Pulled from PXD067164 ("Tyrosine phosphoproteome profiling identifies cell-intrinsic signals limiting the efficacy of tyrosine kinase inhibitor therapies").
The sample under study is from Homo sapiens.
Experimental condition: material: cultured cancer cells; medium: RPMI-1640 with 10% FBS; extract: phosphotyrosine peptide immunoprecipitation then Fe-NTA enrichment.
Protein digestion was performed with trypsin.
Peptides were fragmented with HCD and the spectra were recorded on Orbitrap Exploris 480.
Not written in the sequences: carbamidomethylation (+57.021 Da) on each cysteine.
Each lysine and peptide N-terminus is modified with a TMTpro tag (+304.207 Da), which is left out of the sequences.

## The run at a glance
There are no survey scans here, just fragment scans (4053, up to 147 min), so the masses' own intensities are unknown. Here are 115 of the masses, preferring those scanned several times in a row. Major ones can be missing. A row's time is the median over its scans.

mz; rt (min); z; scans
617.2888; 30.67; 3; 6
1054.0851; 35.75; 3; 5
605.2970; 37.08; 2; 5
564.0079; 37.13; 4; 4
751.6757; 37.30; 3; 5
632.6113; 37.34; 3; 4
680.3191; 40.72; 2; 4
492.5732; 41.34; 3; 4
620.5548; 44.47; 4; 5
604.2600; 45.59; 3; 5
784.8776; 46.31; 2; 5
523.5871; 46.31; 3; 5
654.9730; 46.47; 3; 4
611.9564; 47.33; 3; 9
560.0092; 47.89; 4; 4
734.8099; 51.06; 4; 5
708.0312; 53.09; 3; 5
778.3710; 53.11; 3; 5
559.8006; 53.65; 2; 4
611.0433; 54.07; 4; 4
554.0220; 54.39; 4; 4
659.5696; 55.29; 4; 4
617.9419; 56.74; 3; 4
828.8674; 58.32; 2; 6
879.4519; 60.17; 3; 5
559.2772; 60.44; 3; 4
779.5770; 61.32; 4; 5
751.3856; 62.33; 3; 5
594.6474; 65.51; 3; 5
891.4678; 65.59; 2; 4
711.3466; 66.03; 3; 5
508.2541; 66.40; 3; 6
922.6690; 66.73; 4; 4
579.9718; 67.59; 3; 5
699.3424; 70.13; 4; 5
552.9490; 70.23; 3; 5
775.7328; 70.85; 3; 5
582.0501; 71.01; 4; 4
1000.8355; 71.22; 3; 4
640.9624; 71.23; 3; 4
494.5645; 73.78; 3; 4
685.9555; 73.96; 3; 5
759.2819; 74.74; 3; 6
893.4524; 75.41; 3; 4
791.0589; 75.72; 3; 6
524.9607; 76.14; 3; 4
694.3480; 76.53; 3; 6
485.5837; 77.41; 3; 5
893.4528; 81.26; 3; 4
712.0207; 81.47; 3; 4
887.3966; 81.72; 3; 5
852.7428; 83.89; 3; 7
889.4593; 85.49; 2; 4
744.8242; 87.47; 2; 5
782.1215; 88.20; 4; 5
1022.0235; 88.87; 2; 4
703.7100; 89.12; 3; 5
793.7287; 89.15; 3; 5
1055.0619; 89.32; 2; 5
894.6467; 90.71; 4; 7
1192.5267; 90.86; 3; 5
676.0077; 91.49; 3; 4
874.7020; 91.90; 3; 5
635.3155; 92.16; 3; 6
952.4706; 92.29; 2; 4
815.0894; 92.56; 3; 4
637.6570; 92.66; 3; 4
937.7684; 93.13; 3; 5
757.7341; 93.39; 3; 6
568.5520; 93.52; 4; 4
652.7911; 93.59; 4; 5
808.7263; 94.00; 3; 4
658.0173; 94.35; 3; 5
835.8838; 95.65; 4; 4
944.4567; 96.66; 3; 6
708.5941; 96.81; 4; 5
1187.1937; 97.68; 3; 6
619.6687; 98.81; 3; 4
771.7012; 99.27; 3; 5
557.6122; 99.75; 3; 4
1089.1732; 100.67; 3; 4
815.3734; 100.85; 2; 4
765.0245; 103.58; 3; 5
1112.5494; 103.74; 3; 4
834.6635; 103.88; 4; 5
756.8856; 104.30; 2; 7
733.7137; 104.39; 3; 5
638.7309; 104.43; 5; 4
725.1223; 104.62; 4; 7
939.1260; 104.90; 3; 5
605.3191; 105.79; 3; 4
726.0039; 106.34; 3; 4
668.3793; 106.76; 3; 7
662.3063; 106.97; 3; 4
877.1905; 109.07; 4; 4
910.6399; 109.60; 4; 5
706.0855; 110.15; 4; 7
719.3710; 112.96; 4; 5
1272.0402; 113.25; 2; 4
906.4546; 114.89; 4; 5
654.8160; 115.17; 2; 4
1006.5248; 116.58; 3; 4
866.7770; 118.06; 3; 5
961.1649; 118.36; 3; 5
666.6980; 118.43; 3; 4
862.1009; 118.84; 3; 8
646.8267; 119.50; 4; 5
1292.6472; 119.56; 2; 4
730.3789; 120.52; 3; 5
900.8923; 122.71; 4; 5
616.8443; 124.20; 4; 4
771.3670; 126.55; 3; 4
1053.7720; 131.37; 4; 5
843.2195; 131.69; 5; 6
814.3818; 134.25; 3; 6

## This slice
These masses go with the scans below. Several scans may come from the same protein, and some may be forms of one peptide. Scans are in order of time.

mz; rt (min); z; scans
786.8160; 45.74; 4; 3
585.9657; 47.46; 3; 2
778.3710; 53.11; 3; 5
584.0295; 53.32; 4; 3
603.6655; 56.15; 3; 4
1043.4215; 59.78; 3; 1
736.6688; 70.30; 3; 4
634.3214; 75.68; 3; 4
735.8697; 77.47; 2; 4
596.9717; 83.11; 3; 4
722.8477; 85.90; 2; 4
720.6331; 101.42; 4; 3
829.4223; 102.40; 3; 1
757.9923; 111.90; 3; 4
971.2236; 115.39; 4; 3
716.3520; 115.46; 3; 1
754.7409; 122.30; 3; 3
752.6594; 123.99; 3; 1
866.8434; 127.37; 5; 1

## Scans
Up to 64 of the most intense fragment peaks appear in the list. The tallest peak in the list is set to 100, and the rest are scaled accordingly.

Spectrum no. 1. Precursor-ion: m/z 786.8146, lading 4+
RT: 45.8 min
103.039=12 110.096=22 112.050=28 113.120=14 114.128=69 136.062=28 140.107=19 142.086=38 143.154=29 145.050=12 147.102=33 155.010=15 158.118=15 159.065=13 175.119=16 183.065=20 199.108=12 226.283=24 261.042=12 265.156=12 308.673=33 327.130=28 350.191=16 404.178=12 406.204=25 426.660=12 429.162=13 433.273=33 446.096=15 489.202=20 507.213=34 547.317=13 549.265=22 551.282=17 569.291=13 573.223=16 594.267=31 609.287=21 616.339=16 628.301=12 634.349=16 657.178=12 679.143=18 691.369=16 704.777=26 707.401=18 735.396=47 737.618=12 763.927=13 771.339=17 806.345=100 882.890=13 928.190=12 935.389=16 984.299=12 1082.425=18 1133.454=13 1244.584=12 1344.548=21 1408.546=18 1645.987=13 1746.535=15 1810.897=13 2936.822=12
Rank 1: QNSTPESDY[Phospho]DNTPNDM[Oxidation]EPDGMGSSR - 80%; else QNSTPESDYDNT[Phospho]PNDM[Oxidation]EPDGMGSSR - 5%; else something unlisted - 15%
The peaks do not settle the modification site.
Peak labels (top candidate):
- y1, 175.12
- y4, 406.20
- y6, 594.27
- y8, 806.35
- y9, 935.39
- y10, 1082.43
- y13, 1408.55
- y13^2+, 704.78
- b1, 433.27
- b2, 547.32
- b3, 634.35
- b4, 735.40
- y11-CH4SO, 1133.45
- y13-CH4SO, 1344.55
- b3-H2O, 616.34
- a4, 707.40
- int. PND, 327.13
- int. PESD, 429.16
- int. SDY[Phospho], 446.10

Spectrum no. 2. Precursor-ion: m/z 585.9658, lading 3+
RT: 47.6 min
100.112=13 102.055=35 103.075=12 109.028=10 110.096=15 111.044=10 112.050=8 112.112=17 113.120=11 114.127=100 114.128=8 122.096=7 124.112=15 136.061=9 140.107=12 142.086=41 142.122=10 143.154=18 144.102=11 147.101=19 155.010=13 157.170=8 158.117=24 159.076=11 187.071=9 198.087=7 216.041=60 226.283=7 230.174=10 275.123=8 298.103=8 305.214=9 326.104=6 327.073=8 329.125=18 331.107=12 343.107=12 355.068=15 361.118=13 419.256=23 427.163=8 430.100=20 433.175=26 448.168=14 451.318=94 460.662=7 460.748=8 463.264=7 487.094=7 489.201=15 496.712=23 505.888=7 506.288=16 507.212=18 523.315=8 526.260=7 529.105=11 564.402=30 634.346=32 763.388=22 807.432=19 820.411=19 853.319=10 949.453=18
Rank 1: no confident match

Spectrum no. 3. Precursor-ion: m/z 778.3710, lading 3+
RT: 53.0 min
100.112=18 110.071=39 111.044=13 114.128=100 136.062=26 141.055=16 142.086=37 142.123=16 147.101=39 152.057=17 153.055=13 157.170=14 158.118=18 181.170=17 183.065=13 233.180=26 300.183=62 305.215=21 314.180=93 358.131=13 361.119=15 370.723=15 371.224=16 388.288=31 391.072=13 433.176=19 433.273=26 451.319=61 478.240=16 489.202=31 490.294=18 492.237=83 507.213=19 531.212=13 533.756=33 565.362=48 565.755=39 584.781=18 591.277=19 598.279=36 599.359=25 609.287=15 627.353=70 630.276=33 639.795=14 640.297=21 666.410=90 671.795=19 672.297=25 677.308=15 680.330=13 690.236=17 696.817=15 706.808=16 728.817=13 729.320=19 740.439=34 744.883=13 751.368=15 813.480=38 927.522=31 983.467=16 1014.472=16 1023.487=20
Rank 1: QGHIY[Phospho]M[Oxidation]EM[Oxidation]NFTNK - 99%
Peak labels:
- y1, 451.32
- y2, 565.36
- y3, 666.41
- y4, 813.48
- y5, 927.52
- b1, 433.27
- b2, 490.29
- b3, 627.35
- b3^2+, 314.18
- b4, 740.44
- b4^2+, 370.72
- b5, 983.47
- b5^2+, 492.24
- b6^2+, 565.76
- b7^2+, 630.28
- a3, 599.36
- int. Y[Phospho]M[Oxidation], 391.07
- H immonium, 110.07
- intact tag, 305.22

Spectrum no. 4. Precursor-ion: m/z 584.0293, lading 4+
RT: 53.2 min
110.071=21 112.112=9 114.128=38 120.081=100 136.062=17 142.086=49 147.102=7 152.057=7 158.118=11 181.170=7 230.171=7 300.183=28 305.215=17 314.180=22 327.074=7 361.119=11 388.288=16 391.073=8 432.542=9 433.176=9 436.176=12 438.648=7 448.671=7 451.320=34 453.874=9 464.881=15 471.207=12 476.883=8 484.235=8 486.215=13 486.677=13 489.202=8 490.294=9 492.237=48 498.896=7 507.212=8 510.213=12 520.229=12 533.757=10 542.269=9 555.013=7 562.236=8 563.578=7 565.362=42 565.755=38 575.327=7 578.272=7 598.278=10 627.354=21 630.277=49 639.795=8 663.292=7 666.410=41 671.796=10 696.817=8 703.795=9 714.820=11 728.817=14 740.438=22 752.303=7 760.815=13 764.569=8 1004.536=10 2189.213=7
Same neutral mass as scan 3, at another charge and at about the same time. Recurring here: that scan's b3^2+, b4, b5^2+, b6^2+, b7^2+, y1, y2 and y3.
Rank 1: QGHIY[Phospho]M[Oxidation]EM[Oxidation]NFTNK - 99%
Peak labels:
- y1, 451.32
- y2, 565.36
- y3, 666.41
- b2, 490.29
- b3, 627.35
- b3^2+, 314.18
- b4, 740.44
- b5^2+, 492.24
- b6^2+, 565.76
- b7^2+, 630.28
- b8^2+, 703.80
- b9^2+, 760.82
- b9-NH3^2+, 752.30
- int. Y[Phospho]M[Oxidation], 391.07
- H immonium, 110.07
- F immonium, 120.08
- intact tag, 305.22

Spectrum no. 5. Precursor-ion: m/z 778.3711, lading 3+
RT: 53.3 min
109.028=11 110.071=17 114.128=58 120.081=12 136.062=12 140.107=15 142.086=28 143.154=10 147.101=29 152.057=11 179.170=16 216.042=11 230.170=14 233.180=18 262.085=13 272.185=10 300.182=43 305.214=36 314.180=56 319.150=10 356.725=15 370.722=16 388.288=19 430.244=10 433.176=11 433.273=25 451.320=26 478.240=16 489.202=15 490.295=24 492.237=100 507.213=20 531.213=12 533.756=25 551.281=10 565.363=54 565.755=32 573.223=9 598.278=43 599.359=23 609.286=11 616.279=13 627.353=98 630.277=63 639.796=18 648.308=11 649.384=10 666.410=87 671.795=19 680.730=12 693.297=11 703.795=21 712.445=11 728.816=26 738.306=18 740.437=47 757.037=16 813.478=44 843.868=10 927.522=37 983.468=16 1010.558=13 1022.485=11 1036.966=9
Same precursor as scan 3 and at about the same time. The peaks in common include that scan's b5^2+, b6^2+, b7^2+, y1, y2, y3, y4 and y5.
Rank 1: QGHIY[Phospho]M[Oxidation]EM[Oxidation]NFTNK - 99%
Peak labels:
- y1, 451.32
- y2, 565.36
- y3, 666.41
- y4, 813.48
- y5, 927.52
- b1, 433.27
- b2, 490.30
- b3, 627.35
- b3^2+, 314.18
- b4, 740.44
- b4^2+, 370.72
- b5, 983.47
- b5^2+, 492.24
- b6^2+, 565.76
- b7^2+, 630.28
- b8^2+, 703.80
- y3-NH3, 649.38
- y6-CH4SO, 1010.56
- a3, 599.36
- a4, 712.45
- p-CH4SO^3+, 757.04
- int. M[Oxidation]N, 262.09
- H immonium, 110.07
- F immonium, 120.08
- Y(ph) immonium, 216.04
- intact tag, 305.21

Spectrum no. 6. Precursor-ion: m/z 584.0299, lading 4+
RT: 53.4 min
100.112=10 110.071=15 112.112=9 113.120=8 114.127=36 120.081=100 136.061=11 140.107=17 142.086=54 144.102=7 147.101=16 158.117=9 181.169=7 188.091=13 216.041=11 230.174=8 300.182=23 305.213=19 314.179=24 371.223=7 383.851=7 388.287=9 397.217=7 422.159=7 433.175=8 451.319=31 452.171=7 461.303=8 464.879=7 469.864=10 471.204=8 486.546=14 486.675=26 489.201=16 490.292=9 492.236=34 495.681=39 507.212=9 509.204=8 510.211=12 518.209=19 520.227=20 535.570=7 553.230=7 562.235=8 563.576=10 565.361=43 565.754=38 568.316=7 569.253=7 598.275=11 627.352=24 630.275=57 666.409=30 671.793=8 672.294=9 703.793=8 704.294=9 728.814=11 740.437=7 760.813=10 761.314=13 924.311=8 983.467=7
The same neutral mass as scan 3, in a different charge state and at about the same time. The peaks in common include scan 3's b4, b5, b5^2+, b6^2+, b7^2+, y1, y2 and y3.
Rank 1: QGHIY[Phospho]M[Oxidation]EM[Oxidation]NFTNK - 99%
Peak labels:
- y1, 451.32
- y2, 565.36
- y3, 666.41
- b2, 490.29
- b3, 627.35
- b3^2+, 314.18
- b4, 740.44
- b5, 983.47
- b5^2+, 492.24
- b6^2+, 565.75
- b7^2+, 630.28
- b8^2+, 703.79
- b9^2+, 760.81
- H immonium, 110.07
- F immonium, 120.08
- Y(ph) immonium, 216.04
- intact tag, 305.21
- b8^2+ isotope, 704.29
- b9^2+ isotope, 761.31

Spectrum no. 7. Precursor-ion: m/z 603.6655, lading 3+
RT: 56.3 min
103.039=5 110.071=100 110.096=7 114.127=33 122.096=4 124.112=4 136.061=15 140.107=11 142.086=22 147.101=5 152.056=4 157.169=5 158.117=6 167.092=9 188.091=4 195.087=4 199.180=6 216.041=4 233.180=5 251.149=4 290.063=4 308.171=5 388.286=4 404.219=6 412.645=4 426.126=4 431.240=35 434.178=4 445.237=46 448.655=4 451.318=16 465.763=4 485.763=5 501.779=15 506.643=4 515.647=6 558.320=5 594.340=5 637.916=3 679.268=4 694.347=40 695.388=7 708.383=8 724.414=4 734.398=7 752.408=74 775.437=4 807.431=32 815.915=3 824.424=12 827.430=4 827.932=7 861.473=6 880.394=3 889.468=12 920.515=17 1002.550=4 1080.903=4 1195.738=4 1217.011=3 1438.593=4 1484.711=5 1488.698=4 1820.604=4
Rank 1: STTTGHLIY[Phospho]K - 99%
Peak labels:
- y1, 451.32
- y2, 694.35
- y3, 807.43
- y3^2+, 404.22
- y4, 920.52
- b3, 594.34
- b4, 695.39
- b5, 752.41
- b6, 889.47
- b6^2+, 445.24
- b7, 1002.55
- b7^2+, 501.78
- b8^2+, 558.32
- b5-H2O, 734.40
- a5, 724.41
- a6, 861.47
- int. GH-CO, 167.09
- int. GH, 195.09
- int. HL, 251.15
- int. GHL, 308.17
- H immonium, 110.07
- Y(ph) immonium, 216.04

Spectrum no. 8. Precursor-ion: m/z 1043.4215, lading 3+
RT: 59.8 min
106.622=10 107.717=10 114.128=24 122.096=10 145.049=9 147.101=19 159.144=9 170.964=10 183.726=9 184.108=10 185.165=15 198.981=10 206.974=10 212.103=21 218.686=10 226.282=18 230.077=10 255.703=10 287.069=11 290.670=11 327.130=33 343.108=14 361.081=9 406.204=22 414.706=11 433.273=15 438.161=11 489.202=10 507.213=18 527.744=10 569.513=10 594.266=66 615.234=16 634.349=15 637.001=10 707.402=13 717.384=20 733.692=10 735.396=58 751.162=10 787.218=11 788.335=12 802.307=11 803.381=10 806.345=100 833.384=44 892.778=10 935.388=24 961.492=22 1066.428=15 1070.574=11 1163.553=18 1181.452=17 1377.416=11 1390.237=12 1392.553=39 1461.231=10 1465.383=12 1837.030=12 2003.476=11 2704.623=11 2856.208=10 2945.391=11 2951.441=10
Rank 1: QNSTPESDY[Phospho]DNTPNDMEPDGMGSSR - 80%; else QNSTPESDYDNT[Phospho]PNDMEPDGMGSSR - 15%
The peaks do not settle the modification site.
Peak labels (top candidate):
- y4, 406.20
- y6, 594.27
- y8, 806.35
- y9, 935.39
- y10, 1066.43
- y11, 1181.45
- y13, 1392.55
- b1, 433.27
- b3, 634.35
- b4, 735.40
- b6, 961.49
- b8, 1163.55
- y8-H2O, 788.34
- b4-H2O, 717.38
- a4, 707.40
- int. PN-CO, 184.11
- int. PN, 212.10
- int. DN, 230.08
- int. PND, 327.13
- int. PESDY[Phospho]D, 787.22

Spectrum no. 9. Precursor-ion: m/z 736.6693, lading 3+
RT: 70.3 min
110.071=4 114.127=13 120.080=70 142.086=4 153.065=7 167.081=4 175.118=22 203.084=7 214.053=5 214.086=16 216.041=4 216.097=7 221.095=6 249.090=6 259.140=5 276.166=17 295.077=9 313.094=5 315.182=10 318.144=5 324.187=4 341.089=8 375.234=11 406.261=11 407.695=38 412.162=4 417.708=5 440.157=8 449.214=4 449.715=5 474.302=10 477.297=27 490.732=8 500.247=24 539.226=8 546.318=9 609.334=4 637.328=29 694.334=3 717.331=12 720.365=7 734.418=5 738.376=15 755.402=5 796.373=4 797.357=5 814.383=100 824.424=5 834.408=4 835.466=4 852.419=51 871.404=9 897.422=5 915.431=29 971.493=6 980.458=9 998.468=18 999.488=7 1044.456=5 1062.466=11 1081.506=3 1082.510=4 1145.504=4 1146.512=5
Rank 1: TACTNFM[Oxidation]M[Oxidation]TPY[Phospho]VVTR - 99%
Peak labels:
- y1, 175.12
- y2, 276.17
- y3, 375.23
- y4, 474.30
- y5, 717.33
- y6, 814.38
- y6^2+, 407.70
- y7, 915.43
- y8, 1062.47
- b1, 406.26
- b2, 477.30
- b3, 637.33
- b4, 738.38
- b5, 852.42
- b6, 999.49
- b7, 1146.51
- y2-NH3, 259.14
- y6-H2O, 796.37
- y6-NH3, 797.36
- y7-H2O, 897.42
- y7-H2O^2+, 449.21
- y8-CH4SO, 998.47
- y8-H2O, 1044.46
- y9-CH4SO, 1145.50
- b4-H2O, 720.37
- b5-H2O, 834.41
- a3, 609.33
- a5, 824.42
- a6, 971.49
- int. TN, 216.10
- int. M[Oxidation]T-CO, 221.10
- int. M[Oxidation]T, 249.09
- int. M[Oxidation]M[Oxidation], 295.08
- int. PY[Phospho]-CO, 313.09
- int. PY[Phospho], 341.09
- int. PY[Phospho]V, 440.16
- int. PY[Phospho]VV, 539.23
- F immonium, 120.08
- Y(ph) immonium, 216.04

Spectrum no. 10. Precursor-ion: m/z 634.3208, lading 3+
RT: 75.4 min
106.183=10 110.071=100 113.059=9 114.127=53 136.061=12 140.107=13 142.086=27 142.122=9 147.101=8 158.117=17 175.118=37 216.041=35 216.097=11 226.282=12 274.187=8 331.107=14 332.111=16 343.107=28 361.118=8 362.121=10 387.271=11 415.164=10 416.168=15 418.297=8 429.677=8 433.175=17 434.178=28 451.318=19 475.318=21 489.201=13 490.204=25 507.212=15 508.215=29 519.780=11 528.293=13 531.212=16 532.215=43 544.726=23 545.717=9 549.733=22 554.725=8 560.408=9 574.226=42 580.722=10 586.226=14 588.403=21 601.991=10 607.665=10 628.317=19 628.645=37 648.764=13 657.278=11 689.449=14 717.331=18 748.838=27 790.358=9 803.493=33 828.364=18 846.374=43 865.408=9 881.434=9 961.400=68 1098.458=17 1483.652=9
Rank 1: IGITNHDEY[Phospho]SLVR - 99%
Peak labels:
- y1, 175.12
- y2, 274.19
- y3, 387.27
- y5, 717.33
- y6, 846.37
- y7, 961.40
- y8, 1098.46
- y8^2+, 549.73
- y10^2+, 657.28
- y12, 1483.65
- b1, 418.30
- b2, 475.32
- b3, 588.40
- b4, 689.45
- b5, 803.49
- b7^2+, 528.29
- y6-H2O, 828.36
- y10-NH3^2+, 648.76
- b7-NH3^2+, 519.78
- b10-H2O^2+, 748.84
- a3, 560.41
- p-H2O^3+, 628.32
- p-NH3^3+, 628.65
- int. TN, 216.10
- H immonium, 110.07
- Y(ph) immonium, 216.04

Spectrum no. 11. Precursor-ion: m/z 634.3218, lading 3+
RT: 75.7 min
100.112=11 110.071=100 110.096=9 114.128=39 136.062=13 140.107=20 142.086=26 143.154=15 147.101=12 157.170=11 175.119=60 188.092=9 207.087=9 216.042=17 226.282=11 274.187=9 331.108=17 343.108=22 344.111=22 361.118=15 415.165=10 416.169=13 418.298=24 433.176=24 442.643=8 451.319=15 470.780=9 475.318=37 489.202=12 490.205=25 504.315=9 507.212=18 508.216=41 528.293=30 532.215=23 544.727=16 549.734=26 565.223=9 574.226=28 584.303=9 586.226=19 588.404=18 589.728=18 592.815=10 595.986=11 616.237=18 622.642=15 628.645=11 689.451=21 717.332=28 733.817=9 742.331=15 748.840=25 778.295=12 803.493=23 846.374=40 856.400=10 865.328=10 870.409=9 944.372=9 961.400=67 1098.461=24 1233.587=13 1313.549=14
Same precursor as scan 10 and at about the same time. The peaks in common include that scan's b7^2+, y1, y2, y5, y6, y7, y8 and y8^2+.
Rank 1: IGITNHDEY[Phospho]SLVR - 99%
Peak labels:
- y1, 175.12
- y2, 274.19
- y5, 717.33
- y6, 846.37
- y7, 961.40
- y8, 1098.46
- y8^2+, 549.73
- y10, 1313.55
- y12^2+, 742.33
- b1, 418.30
- b2, 475.32
- b3, 588.40
- b4, 689.45
- b5, 803.49
- b6^2+, 470.78
- b7^2+, 528.29
- b8^2+, 592.82
- y7-NH3, 944.37
- y12-NH3^2+, 733.82
- b8-NH3^2+, 584.30
- b10-H2O^2+, 748.84
- p-NH3^3+, 628.65
- H immonium, 110.07
- Y(ph) immonium, 216.04

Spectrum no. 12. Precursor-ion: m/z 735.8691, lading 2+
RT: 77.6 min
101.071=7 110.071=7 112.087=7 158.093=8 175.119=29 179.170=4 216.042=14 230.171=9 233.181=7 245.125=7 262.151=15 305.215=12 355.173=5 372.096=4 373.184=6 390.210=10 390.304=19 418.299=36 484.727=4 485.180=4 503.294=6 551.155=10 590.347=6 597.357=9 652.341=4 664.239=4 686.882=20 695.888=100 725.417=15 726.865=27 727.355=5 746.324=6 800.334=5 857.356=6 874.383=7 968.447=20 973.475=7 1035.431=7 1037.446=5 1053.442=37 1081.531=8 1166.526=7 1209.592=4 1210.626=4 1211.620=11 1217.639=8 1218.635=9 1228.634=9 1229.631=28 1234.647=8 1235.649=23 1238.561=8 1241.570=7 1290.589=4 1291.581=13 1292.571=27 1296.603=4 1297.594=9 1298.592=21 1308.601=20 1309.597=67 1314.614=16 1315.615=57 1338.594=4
Rank 1: LLST[Phospho]DASHSR - 40%; else LLS[Phospho]TDASHSR - 5%; else something unlisted - 55%
The peaks do not settle the modification site.
Peak labels (top candidate):
- y1, 175.12
- y2, 262.15
- y9, 1053.44
- b1, 418.30
- b8, 1209.59
- b9, 1296.60
- y1-NH3, 158.09
- y2-NH3, 245.13
- y9-H2O, 1035.43
- a1, 390.30
- p-H3PO4^2+, 686.88
- p-H2O^2+, 726.87
- p-NH3^2+, 727.36
- H immonium, 110.07
- R-NH3 immonium, 112.09
- intact tag, 305.22

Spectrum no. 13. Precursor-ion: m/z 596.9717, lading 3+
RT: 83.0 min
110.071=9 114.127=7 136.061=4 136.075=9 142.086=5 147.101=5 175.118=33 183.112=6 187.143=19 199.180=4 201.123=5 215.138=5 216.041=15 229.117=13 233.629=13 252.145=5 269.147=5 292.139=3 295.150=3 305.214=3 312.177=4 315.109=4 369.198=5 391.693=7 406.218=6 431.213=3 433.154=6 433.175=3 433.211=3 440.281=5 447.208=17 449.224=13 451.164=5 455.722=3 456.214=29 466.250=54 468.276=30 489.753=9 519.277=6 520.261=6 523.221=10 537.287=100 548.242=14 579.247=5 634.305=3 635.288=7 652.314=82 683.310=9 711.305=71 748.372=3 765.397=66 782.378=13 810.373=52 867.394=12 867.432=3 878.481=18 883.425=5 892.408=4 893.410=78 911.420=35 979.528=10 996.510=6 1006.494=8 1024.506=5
Rank 1: Y[Phospho]YVTIIDAPGHR - 65%; else YY[Phospho]VTIIDAPGHR - 35%
The peaks do not settle the modification site.
Peak labels (top candidate):
- y1, 175.12
- y2, 312.18
- y3, 369.20
- y4, 466.25
- y4^2+, 233.63
- y5, 537.29
- y5^2+, 269.15
- y6, 652.31
- y7, 765.40
- y8, 878.48
- y9, 979.53
- b1, 548.24
- b2, 711.31
- b3, 810.37
- b4, 911.42
- b5, 1024.51
- y2-NH3, 295.15
- y4-NH3, 449.22
- y5-NH3, 520.26
- y6-H2O, 634.31
- y6-NH3, 635.29
- y7-NH3, 748.37
- b4-H2O, 893.41
- b5-H2O, 1006.49
- a2, 683.31
- a3, 782.38
- a4, 883.43
- a5, 996.51
- int. VT-H2O, 183.11
- int. TI-CO, 187.14
- int. VT, 201.12
- int. TI, 215.14
- int. ID, 229.12
- int. PGH, 292.14
- H immonium, 110.07
- Y immonium, 136.08
- Y(ph) immonium, 216.04
- intact tag, 305.21

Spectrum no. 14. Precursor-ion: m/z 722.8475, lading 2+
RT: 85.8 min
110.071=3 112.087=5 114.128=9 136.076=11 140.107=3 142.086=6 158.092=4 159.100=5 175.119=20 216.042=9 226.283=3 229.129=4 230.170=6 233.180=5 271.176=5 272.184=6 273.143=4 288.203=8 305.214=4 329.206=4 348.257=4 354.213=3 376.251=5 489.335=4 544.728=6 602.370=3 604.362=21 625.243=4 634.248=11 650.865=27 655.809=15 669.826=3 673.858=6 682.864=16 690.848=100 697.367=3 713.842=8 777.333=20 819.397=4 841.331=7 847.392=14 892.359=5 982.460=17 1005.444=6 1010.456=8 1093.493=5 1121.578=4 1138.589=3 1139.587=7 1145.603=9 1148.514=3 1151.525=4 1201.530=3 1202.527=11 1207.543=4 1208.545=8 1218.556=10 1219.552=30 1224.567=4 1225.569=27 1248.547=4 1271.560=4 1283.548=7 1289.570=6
Rank 1: ALDY[Phospho]YM[Oxidation]LR - 98%
Peak labels:
- y1, 175.12
- y2, 288.20
- y5, 841.33
- b1, 376.25
- b2, 489.34
- b3, 604.36
- b4, 847.39
- b5, 1010.46
- y1-NH3, 158.09
- y2-NH3, 271.18
- y5-CH4SO, 777.33
- y6-CH4SO, 892.36
- y7-CH4SO, 1005.44
- b6-CH4SO, 1093.49
- a1, 348.26
- a4, 819.40
- a5, 982.46
- p-H3PO4^2+, 673.86
- p-CH4SO^2+, 690.85
- p-H2O^2+, 713.84
- R-NH3 immonium, 112.09
- Y immonium, 136.08
- Y(ph) immonium, 216.04
- intact tag, 305.21

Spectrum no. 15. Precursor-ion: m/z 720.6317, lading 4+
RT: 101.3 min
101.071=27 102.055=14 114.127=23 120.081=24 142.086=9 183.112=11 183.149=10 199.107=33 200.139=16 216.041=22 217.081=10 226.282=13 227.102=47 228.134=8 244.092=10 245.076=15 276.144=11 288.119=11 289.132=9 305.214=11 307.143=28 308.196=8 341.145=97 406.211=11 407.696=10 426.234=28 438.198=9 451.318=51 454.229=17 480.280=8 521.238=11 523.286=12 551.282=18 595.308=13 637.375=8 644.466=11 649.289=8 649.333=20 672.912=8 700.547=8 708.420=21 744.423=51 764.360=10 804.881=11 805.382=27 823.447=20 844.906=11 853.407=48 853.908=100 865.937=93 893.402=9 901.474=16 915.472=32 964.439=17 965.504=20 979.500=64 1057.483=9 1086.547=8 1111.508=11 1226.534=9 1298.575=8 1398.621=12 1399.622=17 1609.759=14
Rank 1: LLLSEEQRVDY[Phospho]VQVDEQK - 99%
Peak labels:
- y1, 451.32
- y3, 708.42
- y4, 823.45
- b3, 644.47
- b8^2+, 637.38
- b10^2+, 744.42
- b11^2+, 865.94
- b12^2+, 915.47
- b13^2+, 979.50
- b15^2+, 1086.55
- Q immonium, 101.07
- E immonium, 102.06
- Y(ph) immonium, 216.04
- intact tag, 305.21

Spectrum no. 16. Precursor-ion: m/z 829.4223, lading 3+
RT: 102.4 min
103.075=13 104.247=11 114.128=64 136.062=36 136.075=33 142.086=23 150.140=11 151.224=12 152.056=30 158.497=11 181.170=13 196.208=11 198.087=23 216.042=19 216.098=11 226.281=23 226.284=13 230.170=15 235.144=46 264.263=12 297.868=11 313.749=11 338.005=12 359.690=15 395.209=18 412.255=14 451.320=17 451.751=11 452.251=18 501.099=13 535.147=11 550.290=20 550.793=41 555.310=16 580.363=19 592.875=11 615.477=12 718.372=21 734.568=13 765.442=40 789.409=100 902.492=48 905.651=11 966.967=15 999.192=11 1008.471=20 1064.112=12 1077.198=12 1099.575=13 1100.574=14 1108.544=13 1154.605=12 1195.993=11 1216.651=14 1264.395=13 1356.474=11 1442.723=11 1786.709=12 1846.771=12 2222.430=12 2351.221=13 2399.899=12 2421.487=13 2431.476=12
Rank 1: SYYAINTVYVY[Phospho]GQEK - 98%
Peak labels:
- y1, 451.32
- y2, 580.36
- y4, 765.44
- y5, 1008.47
- b2, 555.31
- b3, 718.37
- b4, 789.41
- b5, 902.49
- b8, 1216.65
- b7-H2O, 1099.58
- Y immonium, 136.08
- Y(ph) immonium, 216.04
- b7-H2O isotope, 1100.57

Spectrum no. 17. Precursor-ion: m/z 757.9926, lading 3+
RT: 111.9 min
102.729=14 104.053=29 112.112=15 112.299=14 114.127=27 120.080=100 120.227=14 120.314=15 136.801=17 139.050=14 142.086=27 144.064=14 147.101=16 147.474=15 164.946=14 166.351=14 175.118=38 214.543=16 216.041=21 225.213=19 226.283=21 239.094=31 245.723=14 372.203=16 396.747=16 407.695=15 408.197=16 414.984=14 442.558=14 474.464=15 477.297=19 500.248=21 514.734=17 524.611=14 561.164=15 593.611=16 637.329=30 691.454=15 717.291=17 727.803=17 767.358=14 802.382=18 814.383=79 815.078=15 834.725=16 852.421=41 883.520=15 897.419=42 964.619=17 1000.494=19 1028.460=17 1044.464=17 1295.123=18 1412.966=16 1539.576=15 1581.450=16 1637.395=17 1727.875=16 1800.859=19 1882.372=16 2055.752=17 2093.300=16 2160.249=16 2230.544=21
Against scan 9, this peptide measures about 63.97 Da heavier. The peaks in common include scan 9's b2, b3, b5, y1, y6 and y6^2+.
Rank 1: TACTNFM[Oxidation]MT[Phospho]PY[Phospho]VVTR - 90%; else TACTNFMM[Oxidation]T[Phospho]PY[Phospho]VVTR - 5%
The peaks do not settle the modification site.
Peak labels (top candidate):
- y1, 175.12
- y6, 814.38
- y6^2+, 407.70
- b2, 477.30
- b3, 637.33
- b5, 852.42
- y7-H3PO4, 897.42
- y8-H3PO4, 1028.46
- y8-H3PO4^2+, 514.73
- M immonium, 104.05
- F immonium, 120.08
- Y(ph) immonium, 216.04

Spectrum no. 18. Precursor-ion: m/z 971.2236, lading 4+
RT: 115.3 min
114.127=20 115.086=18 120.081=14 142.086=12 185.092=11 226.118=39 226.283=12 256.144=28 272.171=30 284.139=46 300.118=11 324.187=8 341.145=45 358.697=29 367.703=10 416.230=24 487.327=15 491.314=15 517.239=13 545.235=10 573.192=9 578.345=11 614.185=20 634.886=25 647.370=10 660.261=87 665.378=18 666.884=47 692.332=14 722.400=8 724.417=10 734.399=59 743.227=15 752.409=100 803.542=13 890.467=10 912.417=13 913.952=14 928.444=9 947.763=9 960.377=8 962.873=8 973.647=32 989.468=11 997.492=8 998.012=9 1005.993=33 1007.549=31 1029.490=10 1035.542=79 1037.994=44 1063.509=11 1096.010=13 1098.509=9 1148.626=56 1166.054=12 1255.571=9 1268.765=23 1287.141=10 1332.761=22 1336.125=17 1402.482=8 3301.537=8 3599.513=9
Rank 1: SVSSSPWLPQDGFDPSDY[Phospho]AEPM[Oxidation]DAVVKPR - 90%
Peak labels:
- y2, 272.17
- y4, 803.54
- y6, 973.65
- y6^2+, 487.33
- y9, 1332.76
- y9^2+, 666.88
- y14^2+, 989.47
- y15^2+, 1037.99
- y15^3+, 692.33
- b2, 491.31
- b3, 578.35
- b4, 665.38
- b5, 752.41
- b7, 1035.54
- b8, 1148.63
- y9-CH4SO, 1268.77
- y9-CH4SO^2+, 634.89
- y10-H2O^2+, 722.40
- y15-CH4SO^2+, 1005.99
- y15-NH3^2+, 1029.49
- b4-H2O, 647.37
- b5-H2O, 734.40
- a5, 724.42
- a7, 1007.55
- int. SP, 185.09
- int. PQ, 226.12
- int. PW-CO, 256.14
- int. PW, 284.14
- int. DPS, 300.12
- int. PQD, 341.15
- int. PQDGF, 545.24
- int. PSDY[Phospho]A, 614.19
- int. PQDGFD, 660.26
- int. PSDY[Phospho]AE, 743.23
- F immonium, 120.08

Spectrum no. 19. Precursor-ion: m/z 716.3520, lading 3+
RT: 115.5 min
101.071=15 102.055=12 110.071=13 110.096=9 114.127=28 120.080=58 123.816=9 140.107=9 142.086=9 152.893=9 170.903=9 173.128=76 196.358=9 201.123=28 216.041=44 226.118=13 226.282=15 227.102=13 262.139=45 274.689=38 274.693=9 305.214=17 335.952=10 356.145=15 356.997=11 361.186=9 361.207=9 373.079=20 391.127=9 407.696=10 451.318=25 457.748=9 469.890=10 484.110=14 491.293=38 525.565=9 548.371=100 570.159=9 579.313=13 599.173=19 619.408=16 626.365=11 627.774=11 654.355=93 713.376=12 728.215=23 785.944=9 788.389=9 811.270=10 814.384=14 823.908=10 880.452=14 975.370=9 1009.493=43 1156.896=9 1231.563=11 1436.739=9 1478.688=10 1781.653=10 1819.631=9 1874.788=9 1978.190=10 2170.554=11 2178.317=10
Rank 1: WYPEEY[Phospho]EFAPK - 99%
Peak labels:
- y1, 451.32
- y2, 548.37
- y2^2+, 274.69
- y3, 619.41
- b1, 491.29
- b2, 654.36
- b4, 880.45
- b5, 1009.49
- a2, 626.37
- int. PEE, 356.15
- int. PEEY[Phospho], 599.17
- int. PEEY[Phospho]E, 728.22
- E immonium, 102.06
- F immonium, 120.08
- Y(ph) immonium, 216.04
- intact tag, 305.21

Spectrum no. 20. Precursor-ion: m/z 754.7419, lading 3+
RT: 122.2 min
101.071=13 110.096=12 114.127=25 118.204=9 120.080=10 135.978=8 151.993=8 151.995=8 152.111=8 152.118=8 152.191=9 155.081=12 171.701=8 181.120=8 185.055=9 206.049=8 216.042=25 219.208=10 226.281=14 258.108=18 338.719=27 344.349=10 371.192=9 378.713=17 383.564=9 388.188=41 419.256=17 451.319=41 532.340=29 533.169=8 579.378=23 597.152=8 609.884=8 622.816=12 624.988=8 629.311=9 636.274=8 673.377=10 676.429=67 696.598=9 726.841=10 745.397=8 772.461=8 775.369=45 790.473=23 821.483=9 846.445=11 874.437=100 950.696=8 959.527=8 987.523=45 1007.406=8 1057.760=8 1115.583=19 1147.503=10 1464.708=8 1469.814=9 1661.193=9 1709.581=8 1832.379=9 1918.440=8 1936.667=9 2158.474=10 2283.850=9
Rank 1: NIY[Phospho]VLQELDNPGAK - 99%
Peak labels:
- y1, 451.32
- y3, 579.38
- y4, 676.43
- y4^2+, 338.72
- y5, 790.47
- b1, 419.26
- b2, 532.34
- b3, 775.37
- b4, 874.44
- b5, 987.52
- b6, 1115.58
- y11-H2O, 1469.81
- a4, 846.45
- a5, 959.53
- int. PG, 155.08
- int. QE, 258.11
- int. LQE, 371.19
- Q immonium, 101.07
- Y(ph) immonium, 216.04

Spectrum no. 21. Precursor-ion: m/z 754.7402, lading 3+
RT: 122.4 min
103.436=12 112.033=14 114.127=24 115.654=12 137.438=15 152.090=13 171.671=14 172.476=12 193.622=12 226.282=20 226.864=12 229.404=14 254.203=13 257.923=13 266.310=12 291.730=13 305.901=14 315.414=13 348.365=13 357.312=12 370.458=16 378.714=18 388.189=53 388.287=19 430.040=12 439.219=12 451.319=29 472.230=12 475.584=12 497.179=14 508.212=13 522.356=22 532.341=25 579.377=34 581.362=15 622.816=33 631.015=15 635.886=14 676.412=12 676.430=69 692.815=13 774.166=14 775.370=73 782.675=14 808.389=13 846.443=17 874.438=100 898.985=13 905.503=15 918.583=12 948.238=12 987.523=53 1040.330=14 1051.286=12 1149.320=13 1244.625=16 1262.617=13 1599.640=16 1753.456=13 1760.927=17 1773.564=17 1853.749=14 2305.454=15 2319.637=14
Same precursor as scan 20 and at about the same time. The peaks in common include scan 20's b2, b3, b4, b5, y1, y3 and y4.
Rank 1: NIY[Phospho]VLQELDNPGAK - 99%
Peak labels:
- y1, 451.32
- y2, 522.36
- y3, 579.38
- y4, 676.43
- y6, 905.50
- b2, 532.34
- b3, 775.37
- b4, 874.44
- b5, 987.52
- b7, 1244.63
- a4, 846.44

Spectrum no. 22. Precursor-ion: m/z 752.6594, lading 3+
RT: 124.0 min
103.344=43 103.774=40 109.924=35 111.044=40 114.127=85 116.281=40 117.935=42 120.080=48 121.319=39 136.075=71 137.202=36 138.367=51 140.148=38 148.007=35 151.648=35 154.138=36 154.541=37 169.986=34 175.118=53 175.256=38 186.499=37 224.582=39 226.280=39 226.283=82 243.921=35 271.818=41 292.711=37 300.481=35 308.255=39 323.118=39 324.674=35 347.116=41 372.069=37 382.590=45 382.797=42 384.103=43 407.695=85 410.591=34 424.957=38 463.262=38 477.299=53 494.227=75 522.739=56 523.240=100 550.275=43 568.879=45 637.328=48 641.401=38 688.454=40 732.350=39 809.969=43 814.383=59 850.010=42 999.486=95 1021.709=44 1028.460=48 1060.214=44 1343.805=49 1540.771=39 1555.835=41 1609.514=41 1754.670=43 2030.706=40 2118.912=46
Relative to scan 17, this peptide measures about 16.00 Da lighter. Shared peaks include that scan's b2, b3, y1, y6 and y6^2+.
Rank 1: TACTNFMMT[Phospho]PY[Phospho]VVTR - 90%
Peak labels:
- y1, 175.12
- y6, 814.38
- y6^2+, 407.70
- b2, 477.30
- b3, 637.33
- b6, 999.49
- y8-H3PO4, 1028.46
- F immonium, 120.08
- Y immonium, 136.08

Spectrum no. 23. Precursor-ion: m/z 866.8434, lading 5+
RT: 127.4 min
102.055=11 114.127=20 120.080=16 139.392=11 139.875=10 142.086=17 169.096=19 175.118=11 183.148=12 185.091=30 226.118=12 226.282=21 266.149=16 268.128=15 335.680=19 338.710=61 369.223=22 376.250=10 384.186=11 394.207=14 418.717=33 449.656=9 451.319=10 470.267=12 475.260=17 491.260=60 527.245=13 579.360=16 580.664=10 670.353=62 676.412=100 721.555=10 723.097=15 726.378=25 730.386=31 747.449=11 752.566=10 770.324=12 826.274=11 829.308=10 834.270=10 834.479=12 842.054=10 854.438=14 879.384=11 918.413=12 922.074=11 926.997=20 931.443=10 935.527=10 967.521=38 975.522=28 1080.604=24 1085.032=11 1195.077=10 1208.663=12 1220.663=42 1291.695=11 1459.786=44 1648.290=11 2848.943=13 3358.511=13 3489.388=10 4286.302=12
Rank 1: AFM[Oxidation]PSILQNETY[Phospho]GALLSGSPPPAQPAAPSTTSAPPLPPR - 85%; else something unlisted - 15%
Peak labels:
- y1, 175.12
- y3, 369.22
- y5, 579.36
- y6, 676.41
- y6^2+, 338.71
- y7, 747.45
- y8, 834.48
- y9, 935.53
- y12, 1220.66
- y13, 1291.70
- y15, 1459.79
- y19^2+, 927.00
- y20^2+, 975.52
- b1, 376.25
- b3, 670.35
- b5, 854.44
- b6, 967.52
- b7, 1080.60
- b8, 1208.66
- int. PA, 169.10
- int. PS, 185.09
- int. QP, 226.12
- int. PPA, 266.15
- int. PPAQ, 394.21
- int. PPPAQ, 491.26
- E immonium, 102.06
- F immonium, 120.08

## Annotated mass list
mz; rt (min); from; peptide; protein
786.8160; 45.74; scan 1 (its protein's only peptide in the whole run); QNSTPESDY[Phospho]DNTPNDM[Oxidation]EPDGMGSSR (site uncertain); GIT2 (rests on one peptide)
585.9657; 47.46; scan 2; unknown; -
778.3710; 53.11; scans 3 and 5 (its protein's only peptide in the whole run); QGHIY[Phospho]M[Oxidation]EM[Oxidation]NFTNK; AP2B1 (rests on one peptide)
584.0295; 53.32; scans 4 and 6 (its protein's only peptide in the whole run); QGHIY[Phospho]M[Oxidation]EM[Oxidation]NFTNK; AP2B1 (rests on one peptide)
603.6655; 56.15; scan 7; STTTGHLIY[Phospho]K; EEF1A1 (or a close relative)
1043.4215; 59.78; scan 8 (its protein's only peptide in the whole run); QNSTPESDY[Phospho]DNTPNDMEPDGMGSSR (site uncertain); GIT2 (rests on one peptide)
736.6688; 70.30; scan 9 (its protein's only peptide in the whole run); TACTNFM[Oxidation]M[Oxidation]TPY[Phospho]VVTR; MAPK9 (rests on one peptide)
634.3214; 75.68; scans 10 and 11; IGITNHDEY[Phospho]SLVR; TLN1
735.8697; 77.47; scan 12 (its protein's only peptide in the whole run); LLST[Phospho]DASHSR (only a guess); COL17A1, if the peptide is right (rests on one peptide)
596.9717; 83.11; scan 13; Y[Phospho]YVTIIDAPGHR (site uncertain); EEF1A1 (or a close relative)
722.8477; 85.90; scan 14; ALDY[Phospho]YM[Oxidation]LR; TLN1
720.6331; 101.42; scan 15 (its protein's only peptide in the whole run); LLLSEEQRVDY[Phospho]VQVDEQK; GAB3 (rests on one peptide)
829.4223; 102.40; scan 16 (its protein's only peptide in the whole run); SYYAINTVYVY[Phospho]GQEK; RHOT1 (rests on one peptide)
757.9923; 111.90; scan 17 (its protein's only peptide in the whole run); TACTNFM[Oxidation]MT[Phospho]PY[Phospho]VVTR (site uncertain); MAPK9 (rests on one peptide)
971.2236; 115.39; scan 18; SVSSSPWLPQDGFDPSDY[Phospho]AEPM[Oxidation]DAVVKPR; ARHGAP35
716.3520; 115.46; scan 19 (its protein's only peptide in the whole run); WYPEEY[Phospho]EFAPK; REXO2 (rests on one peptide)
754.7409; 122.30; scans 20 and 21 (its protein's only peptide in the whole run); NIY[Phospho]VLQELDNPGAK; XRCC6 (rests on one peptide)
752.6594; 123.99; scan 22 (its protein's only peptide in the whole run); TACTNFMMT[Phospho]PY[Phospho]VVTR; MAPK9 (rests on one peptide)
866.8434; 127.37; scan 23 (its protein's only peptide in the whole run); AFM[Oxidation]PSILQNETY[Phospho]GALLSGSPPPAQPAAPSTTSAPPLPPR; ASAP2 (rests on one peptide)

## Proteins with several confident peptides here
- Scans 7 and 13: 2 peptides of Elongation factor 1-alpha 1 (EEF1A1, P68104). These scans cover residues 21-30 and 85-96 of its 462 residues. Each could also come from a close relative.
- Scans 10, 11 and 14: 2 peptides of Talin-1 (TLN1, Q9Y490). These scans cover residues 67-74 and 119-131 of its 2541 residues.